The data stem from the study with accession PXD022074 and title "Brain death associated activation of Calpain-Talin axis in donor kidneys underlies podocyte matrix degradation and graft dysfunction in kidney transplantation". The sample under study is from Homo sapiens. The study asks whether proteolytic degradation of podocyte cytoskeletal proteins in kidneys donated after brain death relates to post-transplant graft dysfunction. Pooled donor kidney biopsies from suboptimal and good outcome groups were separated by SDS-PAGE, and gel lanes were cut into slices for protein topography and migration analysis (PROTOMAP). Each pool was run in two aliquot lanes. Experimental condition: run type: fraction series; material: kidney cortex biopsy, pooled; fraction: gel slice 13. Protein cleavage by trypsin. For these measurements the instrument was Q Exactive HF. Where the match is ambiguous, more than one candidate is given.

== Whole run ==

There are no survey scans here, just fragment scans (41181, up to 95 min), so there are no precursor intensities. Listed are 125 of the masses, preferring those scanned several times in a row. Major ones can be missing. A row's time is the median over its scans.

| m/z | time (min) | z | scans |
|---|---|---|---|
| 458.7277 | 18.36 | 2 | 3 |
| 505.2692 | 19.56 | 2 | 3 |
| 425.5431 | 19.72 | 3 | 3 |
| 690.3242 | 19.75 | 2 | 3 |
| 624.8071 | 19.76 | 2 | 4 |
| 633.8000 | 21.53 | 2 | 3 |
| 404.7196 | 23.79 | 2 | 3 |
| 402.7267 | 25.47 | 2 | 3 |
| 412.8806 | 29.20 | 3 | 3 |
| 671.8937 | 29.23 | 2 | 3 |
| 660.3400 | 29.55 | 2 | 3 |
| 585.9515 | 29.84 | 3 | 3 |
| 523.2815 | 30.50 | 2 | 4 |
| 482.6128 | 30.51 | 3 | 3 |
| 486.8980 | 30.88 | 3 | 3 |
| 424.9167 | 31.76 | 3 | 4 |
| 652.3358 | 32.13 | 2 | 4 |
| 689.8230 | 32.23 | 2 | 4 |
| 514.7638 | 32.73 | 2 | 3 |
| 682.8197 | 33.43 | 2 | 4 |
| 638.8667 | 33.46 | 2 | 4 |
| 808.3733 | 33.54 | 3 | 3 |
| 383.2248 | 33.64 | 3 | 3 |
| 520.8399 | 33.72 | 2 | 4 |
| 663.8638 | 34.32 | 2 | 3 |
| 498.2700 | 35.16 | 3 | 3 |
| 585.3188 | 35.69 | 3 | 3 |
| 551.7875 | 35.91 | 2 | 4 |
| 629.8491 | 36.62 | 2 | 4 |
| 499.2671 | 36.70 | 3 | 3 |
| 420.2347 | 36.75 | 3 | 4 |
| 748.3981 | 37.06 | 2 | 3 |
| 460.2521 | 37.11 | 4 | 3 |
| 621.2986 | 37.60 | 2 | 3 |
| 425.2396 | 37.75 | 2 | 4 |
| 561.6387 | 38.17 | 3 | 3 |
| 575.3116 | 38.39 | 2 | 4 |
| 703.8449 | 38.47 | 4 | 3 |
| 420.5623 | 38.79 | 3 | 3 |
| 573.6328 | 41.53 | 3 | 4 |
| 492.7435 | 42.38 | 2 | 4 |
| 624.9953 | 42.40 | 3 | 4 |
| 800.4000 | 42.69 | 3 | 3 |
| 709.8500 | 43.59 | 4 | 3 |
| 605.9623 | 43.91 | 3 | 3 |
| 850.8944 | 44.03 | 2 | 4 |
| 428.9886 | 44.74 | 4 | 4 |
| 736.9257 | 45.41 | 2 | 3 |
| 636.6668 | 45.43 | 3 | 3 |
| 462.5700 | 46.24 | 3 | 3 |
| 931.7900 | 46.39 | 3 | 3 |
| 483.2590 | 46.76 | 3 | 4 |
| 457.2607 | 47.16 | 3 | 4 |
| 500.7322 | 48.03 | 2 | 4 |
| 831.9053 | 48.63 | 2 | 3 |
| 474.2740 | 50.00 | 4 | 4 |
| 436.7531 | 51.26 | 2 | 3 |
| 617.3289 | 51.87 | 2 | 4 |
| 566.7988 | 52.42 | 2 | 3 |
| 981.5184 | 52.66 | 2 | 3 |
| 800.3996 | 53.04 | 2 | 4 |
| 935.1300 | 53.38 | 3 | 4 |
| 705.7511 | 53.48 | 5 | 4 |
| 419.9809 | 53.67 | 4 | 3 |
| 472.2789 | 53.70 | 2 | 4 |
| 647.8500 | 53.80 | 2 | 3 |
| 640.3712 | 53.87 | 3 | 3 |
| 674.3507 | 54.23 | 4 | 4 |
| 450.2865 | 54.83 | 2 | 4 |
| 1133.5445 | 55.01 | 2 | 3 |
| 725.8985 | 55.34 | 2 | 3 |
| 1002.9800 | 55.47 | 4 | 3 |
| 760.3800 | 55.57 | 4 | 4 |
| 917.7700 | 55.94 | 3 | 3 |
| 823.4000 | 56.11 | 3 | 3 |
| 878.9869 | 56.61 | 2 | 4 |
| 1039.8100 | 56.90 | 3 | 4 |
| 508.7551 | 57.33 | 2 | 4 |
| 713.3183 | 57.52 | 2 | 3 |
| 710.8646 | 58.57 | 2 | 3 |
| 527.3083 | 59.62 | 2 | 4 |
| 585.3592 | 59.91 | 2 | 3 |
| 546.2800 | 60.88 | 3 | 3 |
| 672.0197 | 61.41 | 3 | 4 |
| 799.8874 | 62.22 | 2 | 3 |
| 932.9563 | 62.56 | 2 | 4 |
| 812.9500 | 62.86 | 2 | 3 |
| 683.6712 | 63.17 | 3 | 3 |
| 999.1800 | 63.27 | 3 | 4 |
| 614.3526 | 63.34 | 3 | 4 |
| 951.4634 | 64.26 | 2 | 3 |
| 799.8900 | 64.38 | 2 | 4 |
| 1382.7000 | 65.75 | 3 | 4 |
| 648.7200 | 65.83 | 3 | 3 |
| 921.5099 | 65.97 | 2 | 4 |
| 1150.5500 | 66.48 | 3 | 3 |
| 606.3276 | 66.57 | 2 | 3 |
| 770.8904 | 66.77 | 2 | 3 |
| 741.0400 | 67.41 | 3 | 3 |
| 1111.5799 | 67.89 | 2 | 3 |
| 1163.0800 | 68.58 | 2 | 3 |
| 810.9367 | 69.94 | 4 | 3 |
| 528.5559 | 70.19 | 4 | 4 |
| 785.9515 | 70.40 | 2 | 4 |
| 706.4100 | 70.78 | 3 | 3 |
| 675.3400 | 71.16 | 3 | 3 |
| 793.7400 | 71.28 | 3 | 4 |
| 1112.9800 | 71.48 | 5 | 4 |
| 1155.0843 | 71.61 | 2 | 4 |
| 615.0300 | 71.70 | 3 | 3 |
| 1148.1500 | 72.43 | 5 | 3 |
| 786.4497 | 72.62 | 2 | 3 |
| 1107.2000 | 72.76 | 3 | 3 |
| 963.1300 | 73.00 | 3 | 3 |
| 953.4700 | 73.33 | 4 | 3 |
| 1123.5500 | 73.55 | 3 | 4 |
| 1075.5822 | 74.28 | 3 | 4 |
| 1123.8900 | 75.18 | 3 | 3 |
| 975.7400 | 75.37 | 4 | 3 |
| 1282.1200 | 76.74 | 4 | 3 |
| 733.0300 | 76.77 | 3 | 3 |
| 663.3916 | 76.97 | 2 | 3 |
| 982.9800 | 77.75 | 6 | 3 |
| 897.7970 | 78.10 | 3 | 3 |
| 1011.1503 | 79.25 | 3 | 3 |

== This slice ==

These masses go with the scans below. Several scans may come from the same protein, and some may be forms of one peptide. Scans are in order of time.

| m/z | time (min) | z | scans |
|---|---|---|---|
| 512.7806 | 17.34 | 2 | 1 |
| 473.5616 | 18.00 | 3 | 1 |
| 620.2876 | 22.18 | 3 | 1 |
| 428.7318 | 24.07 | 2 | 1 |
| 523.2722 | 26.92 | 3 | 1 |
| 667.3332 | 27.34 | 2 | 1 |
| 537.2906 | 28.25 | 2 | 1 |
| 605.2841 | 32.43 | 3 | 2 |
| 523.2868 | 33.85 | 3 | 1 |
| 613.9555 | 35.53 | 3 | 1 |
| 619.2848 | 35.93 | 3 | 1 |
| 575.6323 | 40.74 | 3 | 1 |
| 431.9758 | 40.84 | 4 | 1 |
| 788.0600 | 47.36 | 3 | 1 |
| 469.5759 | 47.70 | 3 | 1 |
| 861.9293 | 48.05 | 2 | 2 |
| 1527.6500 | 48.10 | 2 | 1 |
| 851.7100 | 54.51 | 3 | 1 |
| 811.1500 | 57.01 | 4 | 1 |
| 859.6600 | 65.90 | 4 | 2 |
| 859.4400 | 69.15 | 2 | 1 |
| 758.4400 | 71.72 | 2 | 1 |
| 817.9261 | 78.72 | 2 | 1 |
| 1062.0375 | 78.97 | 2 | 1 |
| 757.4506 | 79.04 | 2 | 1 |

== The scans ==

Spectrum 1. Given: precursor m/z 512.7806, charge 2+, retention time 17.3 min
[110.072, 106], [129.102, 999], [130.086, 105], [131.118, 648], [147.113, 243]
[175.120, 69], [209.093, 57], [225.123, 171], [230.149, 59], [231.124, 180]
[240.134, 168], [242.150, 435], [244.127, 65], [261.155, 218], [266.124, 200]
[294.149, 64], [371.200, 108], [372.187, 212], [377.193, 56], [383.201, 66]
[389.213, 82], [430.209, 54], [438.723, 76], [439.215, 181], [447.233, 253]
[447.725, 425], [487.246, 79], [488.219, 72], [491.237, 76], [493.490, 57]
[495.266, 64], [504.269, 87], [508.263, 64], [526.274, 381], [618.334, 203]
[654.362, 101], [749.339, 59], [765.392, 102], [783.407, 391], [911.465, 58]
Plausible peptides:
  LQEKHQNK (prob. 99%)
From: Ankyrin repeat and SAM domain-containing protein 4B (ANKS4B, Q8N8V4)
Fragment matches: 110.072 = imm H | 129.102 = y1-H2O | 130.086 = y1-NH3 | 147.113 = y1 | 225.123 = b2-NH3 | 242.150 = b2 | 244.127 = y2-NH3 | 261.155 = y2 | 266.124 = internal-HQ | 371.200 = y3-H2O | 372.187 = y3-NH3 | 383.201 = y6-H2O++ | 389.213 = y3 | 447.233 = y7-H2O++ | 447.725 = y7-NH3++ | 504.269 = prec-NH3++ | 508.263 = y4-H2O | 526.274 = y4 | 618.334 = b5-H2O | 654.362 = y5 | 765.392 = y6-H2O | 783.407 = y6 | 911.465 = y7

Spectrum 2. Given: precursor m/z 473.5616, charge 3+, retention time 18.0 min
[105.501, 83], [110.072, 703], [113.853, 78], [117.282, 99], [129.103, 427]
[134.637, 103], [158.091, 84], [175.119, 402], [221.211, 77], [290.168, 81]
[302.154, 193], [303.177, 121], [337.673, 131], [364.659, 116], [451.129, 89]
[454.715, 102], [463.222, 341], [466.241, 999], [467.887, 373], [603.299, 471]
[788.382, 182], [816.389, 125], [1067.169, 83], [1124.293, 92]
Plausible peptides:
  KREC[Carbamidomethyl]GNAHYQR (prob. 99%)
From: Peptidyl-prolyl cis-trans isomerase FKBP8 (FKBP8, Q14318)
Fragment matches: 110.072 = imm H | 158.091 = y1-NH3 | 175.119 = y1 | 302.154 = y4++ | 303.177 = y2 | 337.673 = y5++ | 364.659 = b6-NH3++ | 466.241 = y3 | 467.887 = prec-NH3+++ | 603.299 = y4 | 788.382 = y6

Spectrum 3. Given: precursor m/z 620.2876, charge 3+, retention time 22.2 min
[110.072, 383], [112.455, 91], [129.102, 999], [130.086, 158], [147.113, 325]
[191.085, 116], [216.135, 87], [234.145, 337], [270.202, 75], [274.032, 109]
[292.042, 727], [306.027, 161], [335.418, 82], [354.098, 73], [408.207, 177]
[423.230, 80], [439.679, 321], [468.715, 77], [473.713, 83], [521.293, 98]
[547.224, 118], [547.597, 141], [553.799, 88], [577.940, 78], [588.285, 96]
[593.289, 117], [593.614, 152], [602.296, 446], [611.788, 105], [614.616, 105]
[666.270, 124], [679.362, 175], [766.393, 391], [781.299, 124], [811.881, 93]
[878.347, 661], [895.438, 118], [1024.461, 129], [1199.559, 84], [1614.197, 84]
Plausible peptides:
  M[Oxidation]AHTYSKEESGTLSSSK (prob. 99%)
From: Ankyrin repeat and SAM domain-containing protein 4B (ANKS4B, Q8N8V4)
Fragment matches: 110.072 = imm H | 129.102 = y1-H2O | 130.086 = y1-NH3 | 147.113 = y1 | 191.085 = a2 | 216.135 = y2-H2O | 234.145 = y2 | 408.207 = y4 | 473.713 = b8-H2O++ | 521.293 = y5 | 547.597 = y15+++ | 611.788 = y12-NH3++ | 614.616 = prec-NH3+++ | 679.362 = y7 | 766.393 = y8 | 811.881 = y15-H2O++ | 895.438 = y9

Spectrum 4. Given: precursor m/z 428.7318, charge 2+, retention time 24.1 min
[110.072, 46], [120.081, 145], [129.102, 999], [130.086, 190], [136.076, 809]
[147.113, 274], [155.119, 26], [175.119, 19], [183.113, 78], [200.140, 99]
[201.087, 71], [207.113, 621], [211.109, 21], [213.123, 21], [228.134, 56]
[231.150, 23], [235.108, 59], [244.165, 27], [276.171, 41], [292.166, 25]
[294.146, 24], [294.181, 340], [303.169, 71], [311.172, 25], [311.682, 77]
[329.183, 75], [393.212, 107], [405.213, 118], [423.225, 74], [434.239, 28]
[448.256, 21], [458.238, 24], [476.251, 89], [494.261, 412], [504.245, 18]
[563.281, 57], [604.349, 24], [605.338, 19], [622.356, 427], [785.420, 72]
Plausible peptides:
  AYKAEFK (prob. 99%)
From: Annexin A11 (ANXA11, P50995)
Fragment matches: 120.081 = imm F | 129.102 = y1-H2O | 130.086 = y1-NH3 | 136.076 = imm Y | 147.113 = y1 | 200.140 = internal-KA | 201.087 = internal-AE | 207.113 = a2 | 235.108 = b2 | 276.171 = y2-H2O | 292.166 = internal-YK | 294.181 = y2 | 303.169 = y5-NH3++ | 311.172 = internal-KAE-H2O | 311.682 = y5++ | 329.183 = internal-KAE | 393.212 = y6++ | 405.213 = y3-H2O | 423.225 = y3 | 434.239 = b4 | 476.251 = y4-H2O | 494.261 = y4 | 563.281 = b5 | 604.349 = y5-H2O | 622.356 = y5 | 785.420 = y6

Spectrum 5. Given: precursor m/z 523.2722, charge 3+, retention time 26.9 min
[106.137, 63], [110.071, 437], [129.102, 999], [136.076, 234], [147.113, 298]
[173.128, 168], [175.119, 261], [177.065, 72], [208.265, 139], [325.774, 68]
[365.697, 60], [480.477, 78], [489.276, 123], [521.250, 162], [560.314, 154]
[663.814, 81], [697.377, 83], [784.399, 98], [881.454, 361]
Plausible peptides:
  KLGVEC[Carbamidomethyl]PSHASINR (prob. 99%)
From: Tubulin alpha chain-like 3 (TUBAL3, A6NHL2)
Fragment matches: 110.071 = imm H | 175.119 = y1 | 489.276 = y4 | 521.250 = y9++ | 560.314 = y5 | 663.814 = y12++ | 697.377 = y6 | 784.399 = b7 | 881.454 = y8

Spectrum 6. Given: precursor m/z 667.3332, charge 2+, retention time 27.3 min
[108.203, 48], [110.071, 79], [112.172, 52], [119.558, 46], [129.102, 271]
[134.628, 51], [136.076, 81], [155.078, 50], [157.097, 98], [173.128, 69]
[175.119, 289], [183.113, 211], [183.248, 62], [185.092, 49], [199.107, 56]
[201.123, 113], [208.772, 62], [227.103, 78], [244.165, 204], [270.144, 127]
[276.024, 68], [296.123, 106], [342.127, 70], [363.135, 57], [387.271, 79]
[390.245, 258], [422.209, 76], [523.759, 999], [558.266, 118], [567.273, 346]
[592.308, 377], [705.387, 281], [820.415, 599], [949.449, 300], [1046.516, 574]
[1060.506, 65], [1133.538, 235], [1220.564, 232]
Plausible peptides:
  ISSPEDISDSKR (prob. 99%)
From: Ankyrin repeat and SAM domain-containing protein 4B (ANKS4B, Q8N8V4)
Fragment matches: 157.097 = internal-SP-CO | 173.128 = a2 | 175.119 = y1 | 183.113 = b2-H2O | 185.092 = internal-SP | 199.107 = internal-PE-CO | 201.123 = b2 | 227.103 = internal-PE | 270.144 = b3-H2O | 342.127 = internal-PED | 390.245 = y3 | 523.759 = y9++ | 558.266 = y10-H2O++ | 567.273 = y10++ | 592.308 = y5 | 705.387 = y6 | 820.415 = y7 | 949.449 = y8 | 1046.516 = y9 | 1133.538 = y10 | 1220.564 = y11

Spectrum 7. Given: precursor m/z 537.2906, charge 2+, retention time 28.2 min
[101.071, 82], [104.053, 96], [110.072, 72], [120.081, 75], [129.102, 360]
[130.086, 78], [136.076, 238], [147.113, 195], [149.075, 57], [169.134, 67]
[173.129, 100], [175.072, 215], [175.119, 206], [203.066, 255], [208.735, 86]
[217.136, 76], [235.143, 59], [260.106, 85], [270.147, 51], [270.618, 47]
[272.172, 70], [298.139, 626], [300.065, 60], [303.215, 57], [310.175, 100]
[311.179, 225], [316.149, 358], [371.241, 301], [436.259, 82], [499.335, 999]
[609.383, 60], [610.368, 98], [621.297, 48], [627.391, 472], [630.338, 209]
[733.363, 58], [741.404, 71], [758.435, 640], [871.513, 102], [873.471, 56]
Plausible peptides:
  DSLMQPVRK (prob. 99%)
From: Vacuolar protein sorting-associated protein 4A (VPS4A, Q9UN37)
Fragment matches: 101.071 = imm Q | 104.053 = imm M | 129.102 = y1-H2O | 130.086 = y1-NH3 | 147.113 = y1 | 175.072 = a2 | 203.066 = b2 | 260.106 = internal-MQ | 298.139 = b3-H2O | 303.215 = y2 | 316.149 = b3 | 436.259 = y7++ | 499.335 = y4 | 610.368 = y5-NH3 | 627.391 = y5 | 741.404 = y6-NH3 | 758.435 = y6 | 871.513 = y7

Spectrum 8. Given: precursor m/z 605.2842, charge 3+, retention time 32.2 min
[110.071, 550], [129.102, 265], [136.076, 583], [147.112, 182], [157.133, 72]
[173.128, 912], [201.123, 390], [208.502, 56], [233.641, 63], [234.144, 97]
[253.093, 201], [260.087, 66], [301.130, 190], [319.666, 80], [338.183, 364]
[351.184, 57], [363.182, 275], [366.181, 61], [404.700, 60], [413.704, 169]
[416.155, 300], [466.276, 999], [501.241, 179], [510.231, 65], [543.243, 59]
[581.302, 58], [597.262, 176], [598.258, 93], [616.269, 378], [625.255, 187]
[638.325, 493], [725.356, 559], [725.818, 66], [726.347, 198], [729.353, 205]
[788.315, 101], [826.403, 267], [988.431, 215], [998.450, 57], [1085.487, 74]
Plausible peptides:
  SLYHDISGDTSGDYRK (prob. 99%)
From: Annexin A11 (ANXA11, P50995)
Fragment matches: 110.071 = imm H | 129.102 = y1-H2O | 136.076 = imm Y | 147.112 = y1 | 173.128 = a2 | 201.123 = b2 | 233.641 = y3++ | 253.093 = internal-HD | 260.087 = internal-SGD | 301.130 = internal-YH | 319.666 = y5++ | 363.182 = y6++ | 404.700 = y7-H2O++ | 413.704 = y7++ | 416.155 = internal-YHD | 466.276 = y3 | 501.241 = b4 | 543.243 = y10++ | 581.302 = y4 | 598.258 = b5-H2O | 616.269 = b5 | 638.325 = y5 | 725.356 = y6 | 729.353 = b6 | 826.403 = y7 | 988.431 = b9 | 998.450 = y9 | 1085.487 = y10

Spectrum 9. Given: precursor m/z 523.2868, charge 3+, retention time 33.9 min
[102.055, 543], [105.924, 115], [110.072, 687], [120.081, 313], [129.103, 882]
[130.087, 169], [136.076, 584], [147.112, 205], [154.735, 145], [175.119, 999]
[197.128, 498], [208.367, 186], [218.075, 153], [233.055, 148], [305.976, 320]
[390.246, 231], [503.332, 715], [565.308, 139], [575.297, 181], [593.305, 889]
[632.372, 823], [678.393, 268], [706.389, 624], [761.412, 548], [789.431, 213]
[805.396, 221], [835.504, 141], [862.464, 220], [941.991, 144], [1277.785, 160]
Plausible peptides:
  RYVSSLTEEISKR (prob. 99%)
From: Protein ERGIC-53 (LMAN1, P49257)
Fragment matches: 102.055 = imm E | 136.076 = imm Y | 175.119 = y1 | 390.246 = y3 | 503.332 = y4 | 565.308 = a5 | 575.297 = b5-H2O | 593.305 = b5 | 632.372 = y5 | 678.393 = a6 | 706.389 = b6 | 761.412 = y6 | 789.431 = b7-H2O | 862.464 = y7

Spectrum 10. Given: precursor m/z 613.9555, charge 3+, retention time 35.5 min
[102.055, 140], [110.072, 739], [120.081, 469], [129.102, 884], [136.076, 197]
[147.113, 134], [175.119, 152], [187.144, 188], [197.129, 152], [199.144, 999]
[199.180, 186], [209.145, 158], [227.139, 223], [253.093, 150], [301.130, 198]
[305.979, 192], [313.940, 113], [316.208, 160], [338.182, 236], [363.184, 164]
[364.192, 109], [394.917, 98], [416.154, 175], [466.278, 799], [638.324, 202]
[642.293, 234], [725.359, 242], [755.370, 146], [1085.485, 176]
Plausible peptides:
  [Delta:H(2)C(2)]-SLYHDISGDTSGDYRK (prob. 40%)
From: Annexin A11 (ANXA11, P50995), if the peptide is right
Fragment matches: 110.072 = imm H | 129.102 = y1-H2O | 136.076 = imm Y | 147.113 = y1 | 199.144 = a2 | 227.139 = b2 | 253.093 = internal-HD | 301.130 = internal-YH | 363.184 = y6++ | 416.154 = internal-YHD | 466.278 = y3 | 638.324 = y5 | 642.293 = b5 | 725.359 = y6 | 755.370 = b6 | 1085.485 = y10

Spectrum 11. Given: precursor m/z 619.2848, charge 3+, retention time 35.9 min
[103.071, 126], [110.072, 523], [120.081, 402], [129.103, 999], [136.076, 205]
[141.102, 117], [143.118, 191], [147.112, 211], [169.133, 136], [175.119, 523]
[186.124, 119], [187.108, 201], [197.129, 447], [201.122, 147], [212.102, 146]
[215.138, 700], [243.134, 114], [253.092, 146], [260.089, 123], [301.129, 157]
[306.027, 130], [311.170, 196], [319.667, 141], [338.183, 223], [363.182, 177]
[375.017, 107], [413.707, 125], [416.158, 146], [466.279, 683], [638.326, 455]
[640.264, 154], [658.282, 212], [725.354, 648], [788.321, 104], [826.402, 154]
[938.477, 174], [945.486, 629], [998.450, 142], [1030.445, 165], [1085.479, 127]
Against scan 8, the neutral mass is about 42.00 Da heavier. Recurring here: scan 8's y5, y5++, y6, y6++, y7, y7++, y9 and y10. Shifted by that mass: scan 8's b5 to 658.282, b9 to 1030.445.
Plausible peptides:
  [Acetyl]-SLYHDISGDTSGDYRK (prob. 85%)
From: Annexin A11 (ANXA11, P50995)
Fragment matches: 110.072 = imm H | 129.103 = y1-H2O | 136.076 = imm Y | 147.112 = y1 | 201.122 = internal-IS | 215.138 = a2 | 243.134 = b2 | 253.092 = internal-HD | 260.089 = internal-SGD | 301.129 = internal-YH | 319.667 = y5++ | 363.182 = y6++ | 413.707 = y7++ | 416.158 = internal-YHD | 466.279 = y3 | 638.326 = y5 | 640.264 = b5-H2O | 658.282 = b5 | 725.354 = y6 | 826.402 = y7 | 998.450 = y9 | 1030.445 = b9 | 1085.479 = y10

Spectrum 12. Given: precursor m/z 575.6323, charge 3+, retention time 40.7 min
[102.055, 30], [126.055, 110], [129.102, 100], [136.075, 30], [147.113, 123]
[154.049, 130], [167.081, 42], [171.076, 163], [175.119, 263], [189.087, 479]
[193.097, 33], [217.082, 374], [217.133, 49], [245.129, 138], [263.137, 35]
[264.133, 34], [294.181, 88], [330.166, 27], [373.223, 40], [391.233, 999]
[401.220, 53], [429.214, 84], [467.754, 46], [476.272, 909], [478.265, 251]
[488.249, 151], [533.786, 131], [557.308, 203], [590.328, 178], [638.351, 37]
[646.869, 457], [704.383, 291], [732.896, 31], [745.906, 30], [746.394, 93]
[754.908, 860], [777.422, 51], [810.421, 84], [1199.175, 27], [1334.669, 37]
Plausible peptides:
  SETDLLDIRSEYKR (prob. 99%)
From: Annexin A11 (ANXA11, P50995)
Fragment matches: 102.055 = imm E | 136.075 = imm Y | 175.119 = y1 | 189.087 = a2 | 217.082 = b2 | 330.166 = internal-TDL | 467.754 = y7-NH3++ | 476.272 = y7++ | 533.786 = y8++ | 590.328 = y9++ | 638.351 = y10-NH3++ | 646.869 = y10++ | 704.383 = y11++ | 745.906 = y12-H2O++ | 746.394 = y12-NH3++ | 754.908 = y12++ | 810.421 = y13-H2O++

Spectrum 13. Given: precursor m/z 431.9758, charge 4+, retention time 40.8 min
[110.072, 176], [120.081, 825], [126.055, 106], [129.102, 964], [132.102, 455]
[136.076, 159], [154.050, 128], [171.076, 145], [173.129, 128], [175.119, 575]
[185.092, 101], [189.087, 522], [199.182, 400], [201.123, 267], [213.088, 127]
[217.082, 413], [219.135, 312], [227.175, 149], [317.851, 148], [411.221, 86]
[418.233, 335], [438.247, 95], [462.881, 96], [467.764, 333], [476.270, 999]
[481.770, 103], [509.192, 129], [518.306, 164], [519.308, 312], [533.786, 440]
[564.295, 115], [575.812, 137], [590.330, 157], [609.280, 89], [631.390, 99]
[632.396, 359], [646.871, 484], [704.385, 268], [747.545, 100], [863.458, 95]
Same neutral mass as scan 12, at another charge and at about the same time. The peaks in common include that scan's b2, y1, y7++, y8++, y9++, y10++ and y11++.
Plausible peptides:
  SETDLLDIRSEYKR (prob. 99%)
From: Annexin A11 (ANXA11, P50995)
Fragment matches: 136.076 = imm Y | 175.119 = y1 | 189.087 = a2 | 199.182 = internal-LL-CO | 217.082 = b2 | 227.175 = internal-LL | 317.851 = y7+++ | 411.221 = y6-NH3++ | 467.764 = y7-NH3++ | 476.270 = y7++ | 533.786 = y8++ | 590.330 = y9++ | 646.871 = y10++ | 704.385 = y11++

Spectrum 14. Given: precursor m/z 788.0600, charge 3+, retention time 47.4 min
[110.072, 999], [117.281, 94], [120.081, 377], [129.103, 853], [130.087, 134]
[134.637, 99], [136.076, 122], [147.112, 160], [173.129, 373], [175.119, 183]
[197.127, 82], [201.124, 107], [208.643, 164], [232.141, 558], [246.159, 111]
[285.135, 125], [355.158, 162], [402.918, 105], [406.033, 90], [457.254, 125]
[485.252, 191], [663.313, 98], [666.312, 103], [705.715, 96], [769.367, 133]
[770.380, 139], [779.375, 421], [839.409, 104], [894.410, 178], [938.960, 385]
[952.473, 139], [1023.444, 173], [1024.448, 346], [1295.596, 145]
Plausible peptides:
  SLFHPEQLLSGKEDAANNYAR with an M+2 precursor (prob. 80%)
  SLFHPEQ[Deamidated]LLSGKEDAANNYAR with an M+1 precursor (prob. 15%)
From: Tubulin alpha chain-like 3 (TUBAL3, A6NHL2)
Fragment matches for the first candidate: 110.072 = imm H | 120.081 = imm F | 136.076 = imm Y | 173.129 = a2 | 175.119 = y1 | 201.124 = b2 | 246.159 = y2 | 285.135 = internal-FH | 457.254 = a4 | 485.252 = b4 | 779.375 = y7 | 839.409 = b7 | 894.410 = y8 | 952.473 = b8 | 1023.444 = y9 | 1024.448 = y9 iso1 | 1295.596 = y12

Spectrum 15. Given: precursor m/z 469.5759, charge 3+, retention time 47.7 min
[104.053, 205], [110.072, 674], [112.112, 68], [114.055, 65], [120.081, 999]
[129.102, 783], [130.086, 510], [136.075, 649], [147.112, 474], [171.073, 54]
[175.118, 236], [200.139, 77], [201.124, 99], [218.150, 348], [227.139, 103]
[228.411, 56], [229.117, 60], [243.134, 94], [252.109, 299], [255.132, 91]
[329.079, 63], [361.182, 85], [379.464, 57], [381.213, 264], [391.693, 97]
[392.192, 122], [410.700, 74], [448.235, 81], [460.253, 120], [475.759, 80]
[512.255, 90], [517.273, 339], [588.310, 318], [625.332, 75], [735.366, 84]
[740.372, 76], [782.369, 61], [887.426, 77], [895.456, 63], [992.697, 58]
Plausible peptides:
  [Delta:H(2)C(2)]-LDHKFDLMYAK (prob. 85%)
From: Tubulin alpha-1B chain (TUBA1B, P68363) (or a close relative)
Fragment matches: 104.053 = imm M | 110.072 = imm H | 112.112 = a1 | 120.081 = imm F | 129.102 = y1-H2O | 130.086 = y1-NH3 | 136.075 = imm Y | 147.112 = y1 | 200.139 = y2-H2O | 201.124 = y2-NH3 | 218.150 = y2 | 227.139 = a2 | 229.117 = internal-DL | 255.132 = b2 | 381.213 = y3 | 391.693 = b6++ | 392.192 = b3 | 448.235 = b7++ | 512.255 = y4 | 625.332 = y5 | 740.372 = y6 | 782.369 = b6 | 887.426 = y7 | 895.456 = b7

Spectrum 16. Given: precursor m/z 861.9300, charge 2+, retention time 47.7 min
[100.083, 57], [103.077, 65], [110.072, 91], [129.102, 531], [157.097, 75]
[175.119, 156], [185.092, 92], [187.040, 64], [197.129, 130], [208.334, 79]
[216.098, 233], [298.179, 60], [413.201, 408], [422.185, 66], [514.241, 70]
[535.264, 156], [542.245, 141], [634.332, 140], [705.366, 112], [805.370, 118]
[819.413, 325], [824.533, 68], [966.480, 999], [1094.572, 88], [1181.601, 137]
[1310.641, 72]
Plausible peptides:
  [Delta:H(2)C(2)]-LGTDESKFNAVLC[Carbamidomethyl]SR (prob. 90%)
From: Annexin A11 (ANXA11, P50995)
Fragment matches: 175.119 = y1 | 197.129 = b2 | 298.179 = b3 | 413.201 = b4 | 422.185 = y3 | 535.264 = y4 | 542.245 = b5 | 634.332 = y5 | 705.366 = y6 | 819.413 = y7 | 966.480 = y8 | 1094.572 = y9 | 1181.601 = y10 | 1310.641 = y11

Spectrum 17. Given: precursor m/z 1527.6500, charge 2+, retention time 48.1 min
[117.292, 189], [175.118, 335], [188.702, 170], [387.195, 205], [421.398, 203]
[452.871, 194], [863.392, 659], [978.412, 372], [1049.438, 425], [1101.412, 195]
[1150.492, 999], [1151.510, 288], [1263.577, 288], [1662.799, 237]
Plausible peptides:
  YGSGQQC[Carbamidomethyl]C[Carbamidomethyl]YTADGTQLLTADSSGGSTPDR with an M+1 precursor (prob. 85%)
From: Sushi domain-containing protein 2 (SUSD2, Q9UGT4)
Fragment matches: 175.118 = y1 | 387.195 = y3 | 863.392 = y9 | 978.412 = y10 | 1049.438 = y11 | 1150.492 = y12 | 1263.577 = y13 | 1662.799 = y17

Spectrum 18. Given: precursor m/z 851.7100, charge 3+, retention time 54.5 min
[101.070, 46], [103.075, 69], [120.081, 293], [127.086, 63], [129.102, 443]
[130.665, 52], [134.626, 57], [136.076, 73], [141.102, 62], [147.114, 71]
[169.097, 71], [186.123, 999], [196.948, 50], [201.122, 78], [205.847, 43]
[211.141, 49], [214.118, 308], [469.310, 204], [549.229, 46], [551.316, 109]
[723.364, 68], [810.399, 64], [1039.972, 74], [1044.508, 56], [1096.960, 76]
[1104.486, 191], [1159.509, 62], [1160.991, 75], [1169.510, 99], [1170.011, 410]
Plausible peptides:
  NVMEVFREEEEDSFSGDFKEK with an M+2 precursor (prob. 85%)
From: Ankyrin repeat and SAM domain-containing protein 4B (ANKS4B, Q8N8V4)
Fragment matches: 120.081 = imm F | 129.102 = y1-H2O | 147.114 = y1 | 186.123 = a2 | 214.118 = b2 | 551.316 = y4 | 723.364 = y6 | 810.399 = y7 | 1044.508 = y9 | 1159.509 = y10 | 1160.991 = y19-NH3++ | 1169.510 = y19++ | 1170.011 = y19++ iso1

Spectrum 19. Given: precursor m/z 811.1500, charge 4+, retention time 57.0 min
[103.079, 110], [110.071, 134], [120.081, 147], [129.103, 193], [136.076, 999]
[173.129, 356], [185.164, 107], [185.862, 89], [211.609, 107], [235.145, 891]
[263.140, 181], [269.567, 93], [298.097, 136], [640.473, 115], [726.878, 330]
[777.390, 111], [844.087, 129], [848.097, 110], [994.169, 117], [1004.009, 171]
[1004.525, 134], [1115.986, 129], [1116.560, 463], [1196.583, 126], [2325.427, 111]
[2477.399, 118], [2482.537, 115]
Plausible peptides:
  YVYVWHC[Carbamidomethyl]PQGPGLETPLVADTSGAYFRR with an M+2 precursor (prob. 60%)
From: FAD-dependent oxidoreductase domain-containing protein 1 (FOXRED1, Q96CU9), if the peptide is right
Fragment matches: 110.071 = imm H | 120.081 = imm F | 136.076 = imm Y | 235.145 = a2 | 263.140 = b2 | 298.097 = internal-HC[Carbamidomethyl] | 726.878 = y13++ | 777.390 = y14++ | 1004.009 = y19++ | 1116.560 = y21++ | 1196.583 = y22++

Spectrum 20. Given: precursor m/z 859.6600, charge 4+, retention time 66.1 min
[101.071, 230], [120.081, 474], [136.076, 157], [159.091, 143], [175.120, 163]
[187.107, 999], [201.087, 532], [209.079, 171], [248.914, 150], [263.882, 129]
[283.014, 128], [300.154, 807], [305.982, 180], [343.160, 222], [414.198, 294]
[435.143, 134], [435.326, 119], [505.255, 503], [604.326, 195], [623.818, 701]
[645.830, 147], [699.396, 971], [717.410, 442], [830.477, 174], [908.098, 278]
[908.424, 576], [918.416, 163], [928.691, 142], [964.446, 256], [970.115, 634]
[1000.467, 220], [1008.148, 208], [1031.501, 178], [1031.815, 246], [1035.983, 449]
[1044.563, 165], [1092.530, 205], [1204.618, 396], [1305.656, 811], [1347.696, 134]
Plausible peptides:
  DVQALWTNDHALAWHLSDDFREDPVAWAR with an M+1 precursor (prob. 50%)
  DVQALWTN[Deamidated]DHALAWHLSDDFREDPVAWAR (prob. 35%)
From: Sushi domain-containing protein 2 (SUSD2, Q9UGT4)
Fragment matches for the first candidate: 101.071 = imm Q | 120.081 = imm F | 159.091 = imm W | 175.120 = y1 | 187.107 = a2 | 343.160 = b3 | 414.198 = b4 | 623.818 = y10++ | 699.396 = y6 | 908.098 = y23+++ | 908.424 = y23+++ iso1 | 970.115 = y24+++ | 1000.467 = y16++ | 1031.501 = y26+++ | 1035.983 = y17++ | 1092.530 = y18++

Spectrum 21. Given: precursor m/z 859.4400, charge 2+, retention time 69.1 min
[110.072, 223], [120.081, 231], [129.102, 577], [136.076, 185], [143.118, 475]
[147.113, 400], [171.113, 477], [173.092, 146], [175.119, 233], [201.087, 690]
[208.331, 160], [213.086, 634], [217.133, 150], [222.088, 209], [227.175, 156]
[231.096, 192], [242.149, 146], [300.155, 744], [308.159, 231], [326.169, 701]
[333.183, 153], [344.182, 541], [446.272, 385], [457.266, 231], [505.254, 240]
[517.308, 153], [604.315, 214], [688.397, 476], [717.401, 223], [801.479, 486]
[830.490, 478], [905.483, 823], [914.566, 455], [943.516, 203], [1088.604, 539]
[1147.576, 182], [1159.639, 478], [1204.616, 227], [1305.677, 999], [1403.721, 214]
Plausible peptides:
  GVGTDEAC[Propionamide]LIEILASR (prob. 90%)
From: Annexin A11 (ANXA11, P50995)
Fragment matches: 129.102 = a2 | 175.119 = y1 | 333.183 = y3 | 446.272 = y4 | 688.397 = y6 | 801.479 = y7 | 914.566 = y8 | 1088.604 = y9 | 1159.639 = y10 | 1403.721 = y12

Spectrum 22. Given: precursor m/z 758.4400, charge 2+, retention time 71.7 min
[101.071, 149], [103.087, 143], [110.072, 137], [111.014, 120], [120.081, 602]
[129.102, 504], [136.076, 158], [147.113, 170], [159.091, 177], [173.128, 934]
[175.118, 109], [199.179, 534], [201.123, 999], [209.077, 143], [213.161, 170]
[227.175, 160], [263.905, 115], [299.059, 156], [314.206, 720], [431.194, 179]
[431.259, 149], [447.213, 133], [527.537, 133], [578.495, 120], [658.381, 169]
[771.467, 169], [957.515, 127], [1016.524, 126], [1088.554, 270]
Plausible peptides: unassigned

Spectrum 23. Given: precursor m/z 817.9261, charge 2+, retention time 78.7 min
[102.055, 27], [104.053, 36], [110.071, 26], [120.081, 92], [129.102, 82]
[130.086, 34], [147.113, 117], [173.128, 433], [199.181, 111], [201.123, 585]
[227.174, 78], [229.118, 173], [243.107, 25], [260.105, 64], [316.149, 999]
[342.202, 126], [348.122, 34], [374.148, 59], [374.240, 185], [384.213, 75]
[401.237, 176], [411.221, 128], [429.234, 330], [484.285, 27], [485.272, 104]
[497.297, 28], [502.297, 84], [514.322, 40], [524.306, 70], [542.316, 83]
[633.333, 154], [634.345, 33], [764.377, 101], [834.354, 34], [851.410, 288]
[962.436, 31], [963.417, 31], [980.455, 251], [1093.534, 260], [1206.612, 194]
Plausible peptides:
  SLDILLESMMQNLK (prob. 99%)
From: Cytochrome P450 7B1 (CYP7B1, O75881)
Fragment matches: 102.055 = imm E | 104.053 = imm M | 129.102 = y1-H2O | 130.086 = y1-NH3 | 147.113 = y1 | 173.128 = a2 | 199.181 = internal-IL-CO | 201.123 = b2 | 227.174 = internal-IL | 229.118 = internal-LD | 243.107 = internal-QN | 260.105 = internal-MQ | 316.149 = b3 | 342.202 = internal-LDI | 348.122 = internal-ESM | 374.148 = internal-MQN | 374.240 = y3 | 401.237 = a4 | 411.221 = b4-H2O | 429.234 = b4 | 484.285 = y4-H2O | 485.272 = y4-NH3 | 502.297 = y4 | 514.322 = a5 | 524.306 = b5-H2O | 542.316 = b5 | 633.333 = y5 | 764.377 = y6 | 851.410 = y7 | 962.436 = y8-H2O | 963.417 = y8-NH3 | 980.455 = y8 | 1093.534 = y9 | 1206.612 = y10

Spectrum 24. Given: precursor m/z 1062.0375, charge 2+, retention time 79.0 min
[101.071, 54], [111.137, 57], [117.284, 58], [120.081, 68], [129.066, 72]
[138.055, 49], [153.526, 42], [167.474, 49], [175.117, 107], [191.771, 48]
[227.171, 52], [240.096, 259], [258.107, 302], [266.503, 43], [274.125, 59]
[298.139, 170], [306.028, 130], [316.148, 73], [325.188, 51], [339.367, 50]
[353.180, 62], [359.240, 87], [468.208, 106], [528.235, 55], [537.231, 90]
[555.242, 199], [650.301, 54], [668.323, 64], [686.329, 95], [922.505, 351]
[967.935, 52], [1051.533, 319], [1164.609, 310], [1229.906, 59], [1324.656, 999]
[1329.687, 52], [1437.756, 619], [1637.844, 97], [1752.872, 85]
Plausible peptides:
  EQLDSLIC[Carbamidomethyl]LESSIFEALR (prob. 99%)
From: Cytochrome P450 7B1 (CYP7B1, O75881)
Fragment matches: 101.071 = imm Q | 120.081 = imm F | 175.117 = y1 | 240.096 = b2-H2O | 258.107 = b2 | 298.139 = internal-LDS-H2O | 316.148 = internal-LDS | 353.180 = b3-H2O | 359.240 = y3 | 468.208 = b4-H2O | 555.242 = b5-H2O | 668.323 = b6-H2O | 686.329 = b6 | 922.505 = y8 | 1051.533 = y9 | 1164.609 = y10 | 1324.656 = y11 | 1437.756 = y12 | 1637.844 = y14 | 1752.872 = y15

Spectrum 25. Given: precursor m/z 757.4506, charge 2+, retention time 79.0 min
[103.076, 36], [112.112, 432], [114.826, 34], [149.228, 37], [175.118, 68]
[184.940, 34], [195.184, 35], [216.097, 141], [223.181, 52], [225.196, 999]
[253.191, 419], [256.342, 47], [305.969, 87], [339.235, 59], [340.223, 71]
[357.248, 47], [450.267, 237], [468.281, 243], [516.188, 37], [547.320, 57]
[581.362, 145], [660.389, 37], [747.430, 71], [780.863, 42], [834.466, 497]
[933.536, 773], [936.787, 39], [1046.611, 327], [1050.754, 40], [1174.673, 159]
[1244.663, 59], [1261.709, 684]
Plausible peptides:
  [Delta:H(2)C(2)]-LISQIVSSITASLR (prob. 80%)
From: Tubulin alpha-1B chain (TUBA1B, P68363) (or a close relative), if the peptide is right
Fragment matches: 112.112 = a1 | 175.118 = y1 | 216.097 = internal-SQ | 225.196 = a2 | 253.191 = b2 | 340.223 = b3 | 450.267 = b4-H2O | 468.281 = b4 | 547.320 = y5 | 581.362 = b5 | 747.430 = y7 | 834.466 = y8 | 933.536 = y9 | 1046.611 = y10 | 1174.673 = y11 | 1261.709 = y12

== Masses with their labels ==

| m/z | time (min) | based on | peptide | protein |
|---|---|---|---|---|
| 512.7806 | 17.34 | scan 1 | LQEKHQNK | ANKS4B |
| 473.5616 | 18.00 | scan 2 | KREC[Carbamidomethyl]GNAHYQR | FKBP8 |
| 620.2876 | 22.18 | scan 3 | M[Oxidation]AHTYSKEESGTLSSSK | ANKS4B |
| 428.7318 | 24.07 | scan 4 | AYKAEFK | ANXA11 |
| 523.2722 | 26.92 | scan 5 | KLGVEC[Carbamidomethyl]PSHASINR | TUBAL3 |
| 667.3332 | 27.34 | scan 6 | ISSPEDISDSKR | ANKS4B |
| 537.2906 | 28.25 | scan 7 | DSLMQPVRK | VPS4A |
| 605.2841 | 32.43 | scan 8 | SLYHDISGDTSGDYRK | ANXA11 |
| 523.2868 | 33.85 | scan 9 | RYVSSLTEEISKR | LMAN1 |
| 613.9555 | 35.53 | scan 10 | [Delta:H(2)C(2)]-SLYHDISGDTSGDYRK (only a guess) | ANXA11, if the peptide is right |
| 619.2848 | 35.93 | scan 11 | [Acetyl]-SLYHDISGDTSGDYRK | ANXA11 |
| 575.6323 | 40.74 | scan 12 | SETDLLDIRSEYKR | ANXA11 |
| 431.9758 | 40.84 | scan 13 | SETDLLDIRSEYKR | ANXA11 |
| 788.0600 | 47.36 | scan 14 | SLFHPEQLLSGKEDAANNYAR with an M+2 precursor (uncertain) | TUBAL3 |
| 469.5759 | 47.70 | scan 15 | [Delta:H(2)C(2)]-LDHKFDLMYAK | TUBA1B (or a close relative) |
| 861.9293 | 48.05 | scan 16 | [Delta:H(2)C(2)]-LGTDESKFNAVLC[Carbamidomethyl]SR | ANXA11 |
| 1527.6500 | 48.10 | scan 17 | YGSGQQC[Carbamidomethyl]C[Carbamidomethyl]YTADGTQLLTADSSGGSTPDR with an M+1 precursor | SUSD2 |
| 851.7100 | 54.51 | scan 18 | NVMEVFREEEEDSFSGDFKEK with an M+2 precursor | ANKS4B |
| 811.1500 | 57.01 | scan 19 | YVYVWHC[Carbamidomethyl]PQGPGLETPLVADTSGAYFRR with an M+2 precursor (uncertain) | FOXRED1, if the peptide is right |
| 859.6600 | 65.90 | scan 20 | DVQALWTNDHALAWHLSDDFREDPVAWAR with an M+1 precursor (uncertain) | SUSD2 |
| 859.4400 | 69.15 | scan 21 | GVGTDEAC[Propionamide]LIEILASR | ANXA11 |
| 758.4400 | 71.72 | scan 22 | unassigned | - |
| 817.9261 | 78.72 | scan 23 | SLDILLESMMQNLK | CYP7B1 |
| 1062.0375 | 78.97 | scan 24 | EQLDSLIC[Carbamidomethyl]LESSIFEALR | CYP7B1 |
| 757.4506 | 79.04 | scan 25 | [Delta:H(2)C(2)]-LISQIVSSITASLR (uncertain) | TUBA1B (or a close relative), if the peptide is right |

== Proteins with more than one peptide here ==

- Scans 1, 3, 6 and 18: 4 peptides of Ankyrin repeat and SAM domain-containing protein 4B (ANKS4B, Q8N8V4). These scans cover residues 153-177, 229-249 and 281-292 of its 417 residues.
- Scans 4, 8, 11, 12, 13, 16 and 21: 5 peptides of Annexin A11 (ANXA11, P50995). These scans cover residues 287-302, 313-319, 372-386, 462-475 and 480-495 of its 505 residues. Scan 10 may belong here too.
- Scans 5 and 14: 2 peptides of Tubulin alpha chain-like 3 (TUBAL3, A6NHL2). These scans cover residues 92-112 and 223-236 of its 446 residues.
- Scans 17 and 20: 2 peptides of Sushi domain-containing protein 2 (SUSD2, Q9UGT4). These scans cover residues 262-290 and 360-388 of its 822 residues.
- Scans 23 and 24: 2 peptides of Cytochrome P450 7B1 (CYP7B1, O75881). These scans cover residues 149-162 and 344-361 of its 506 residues.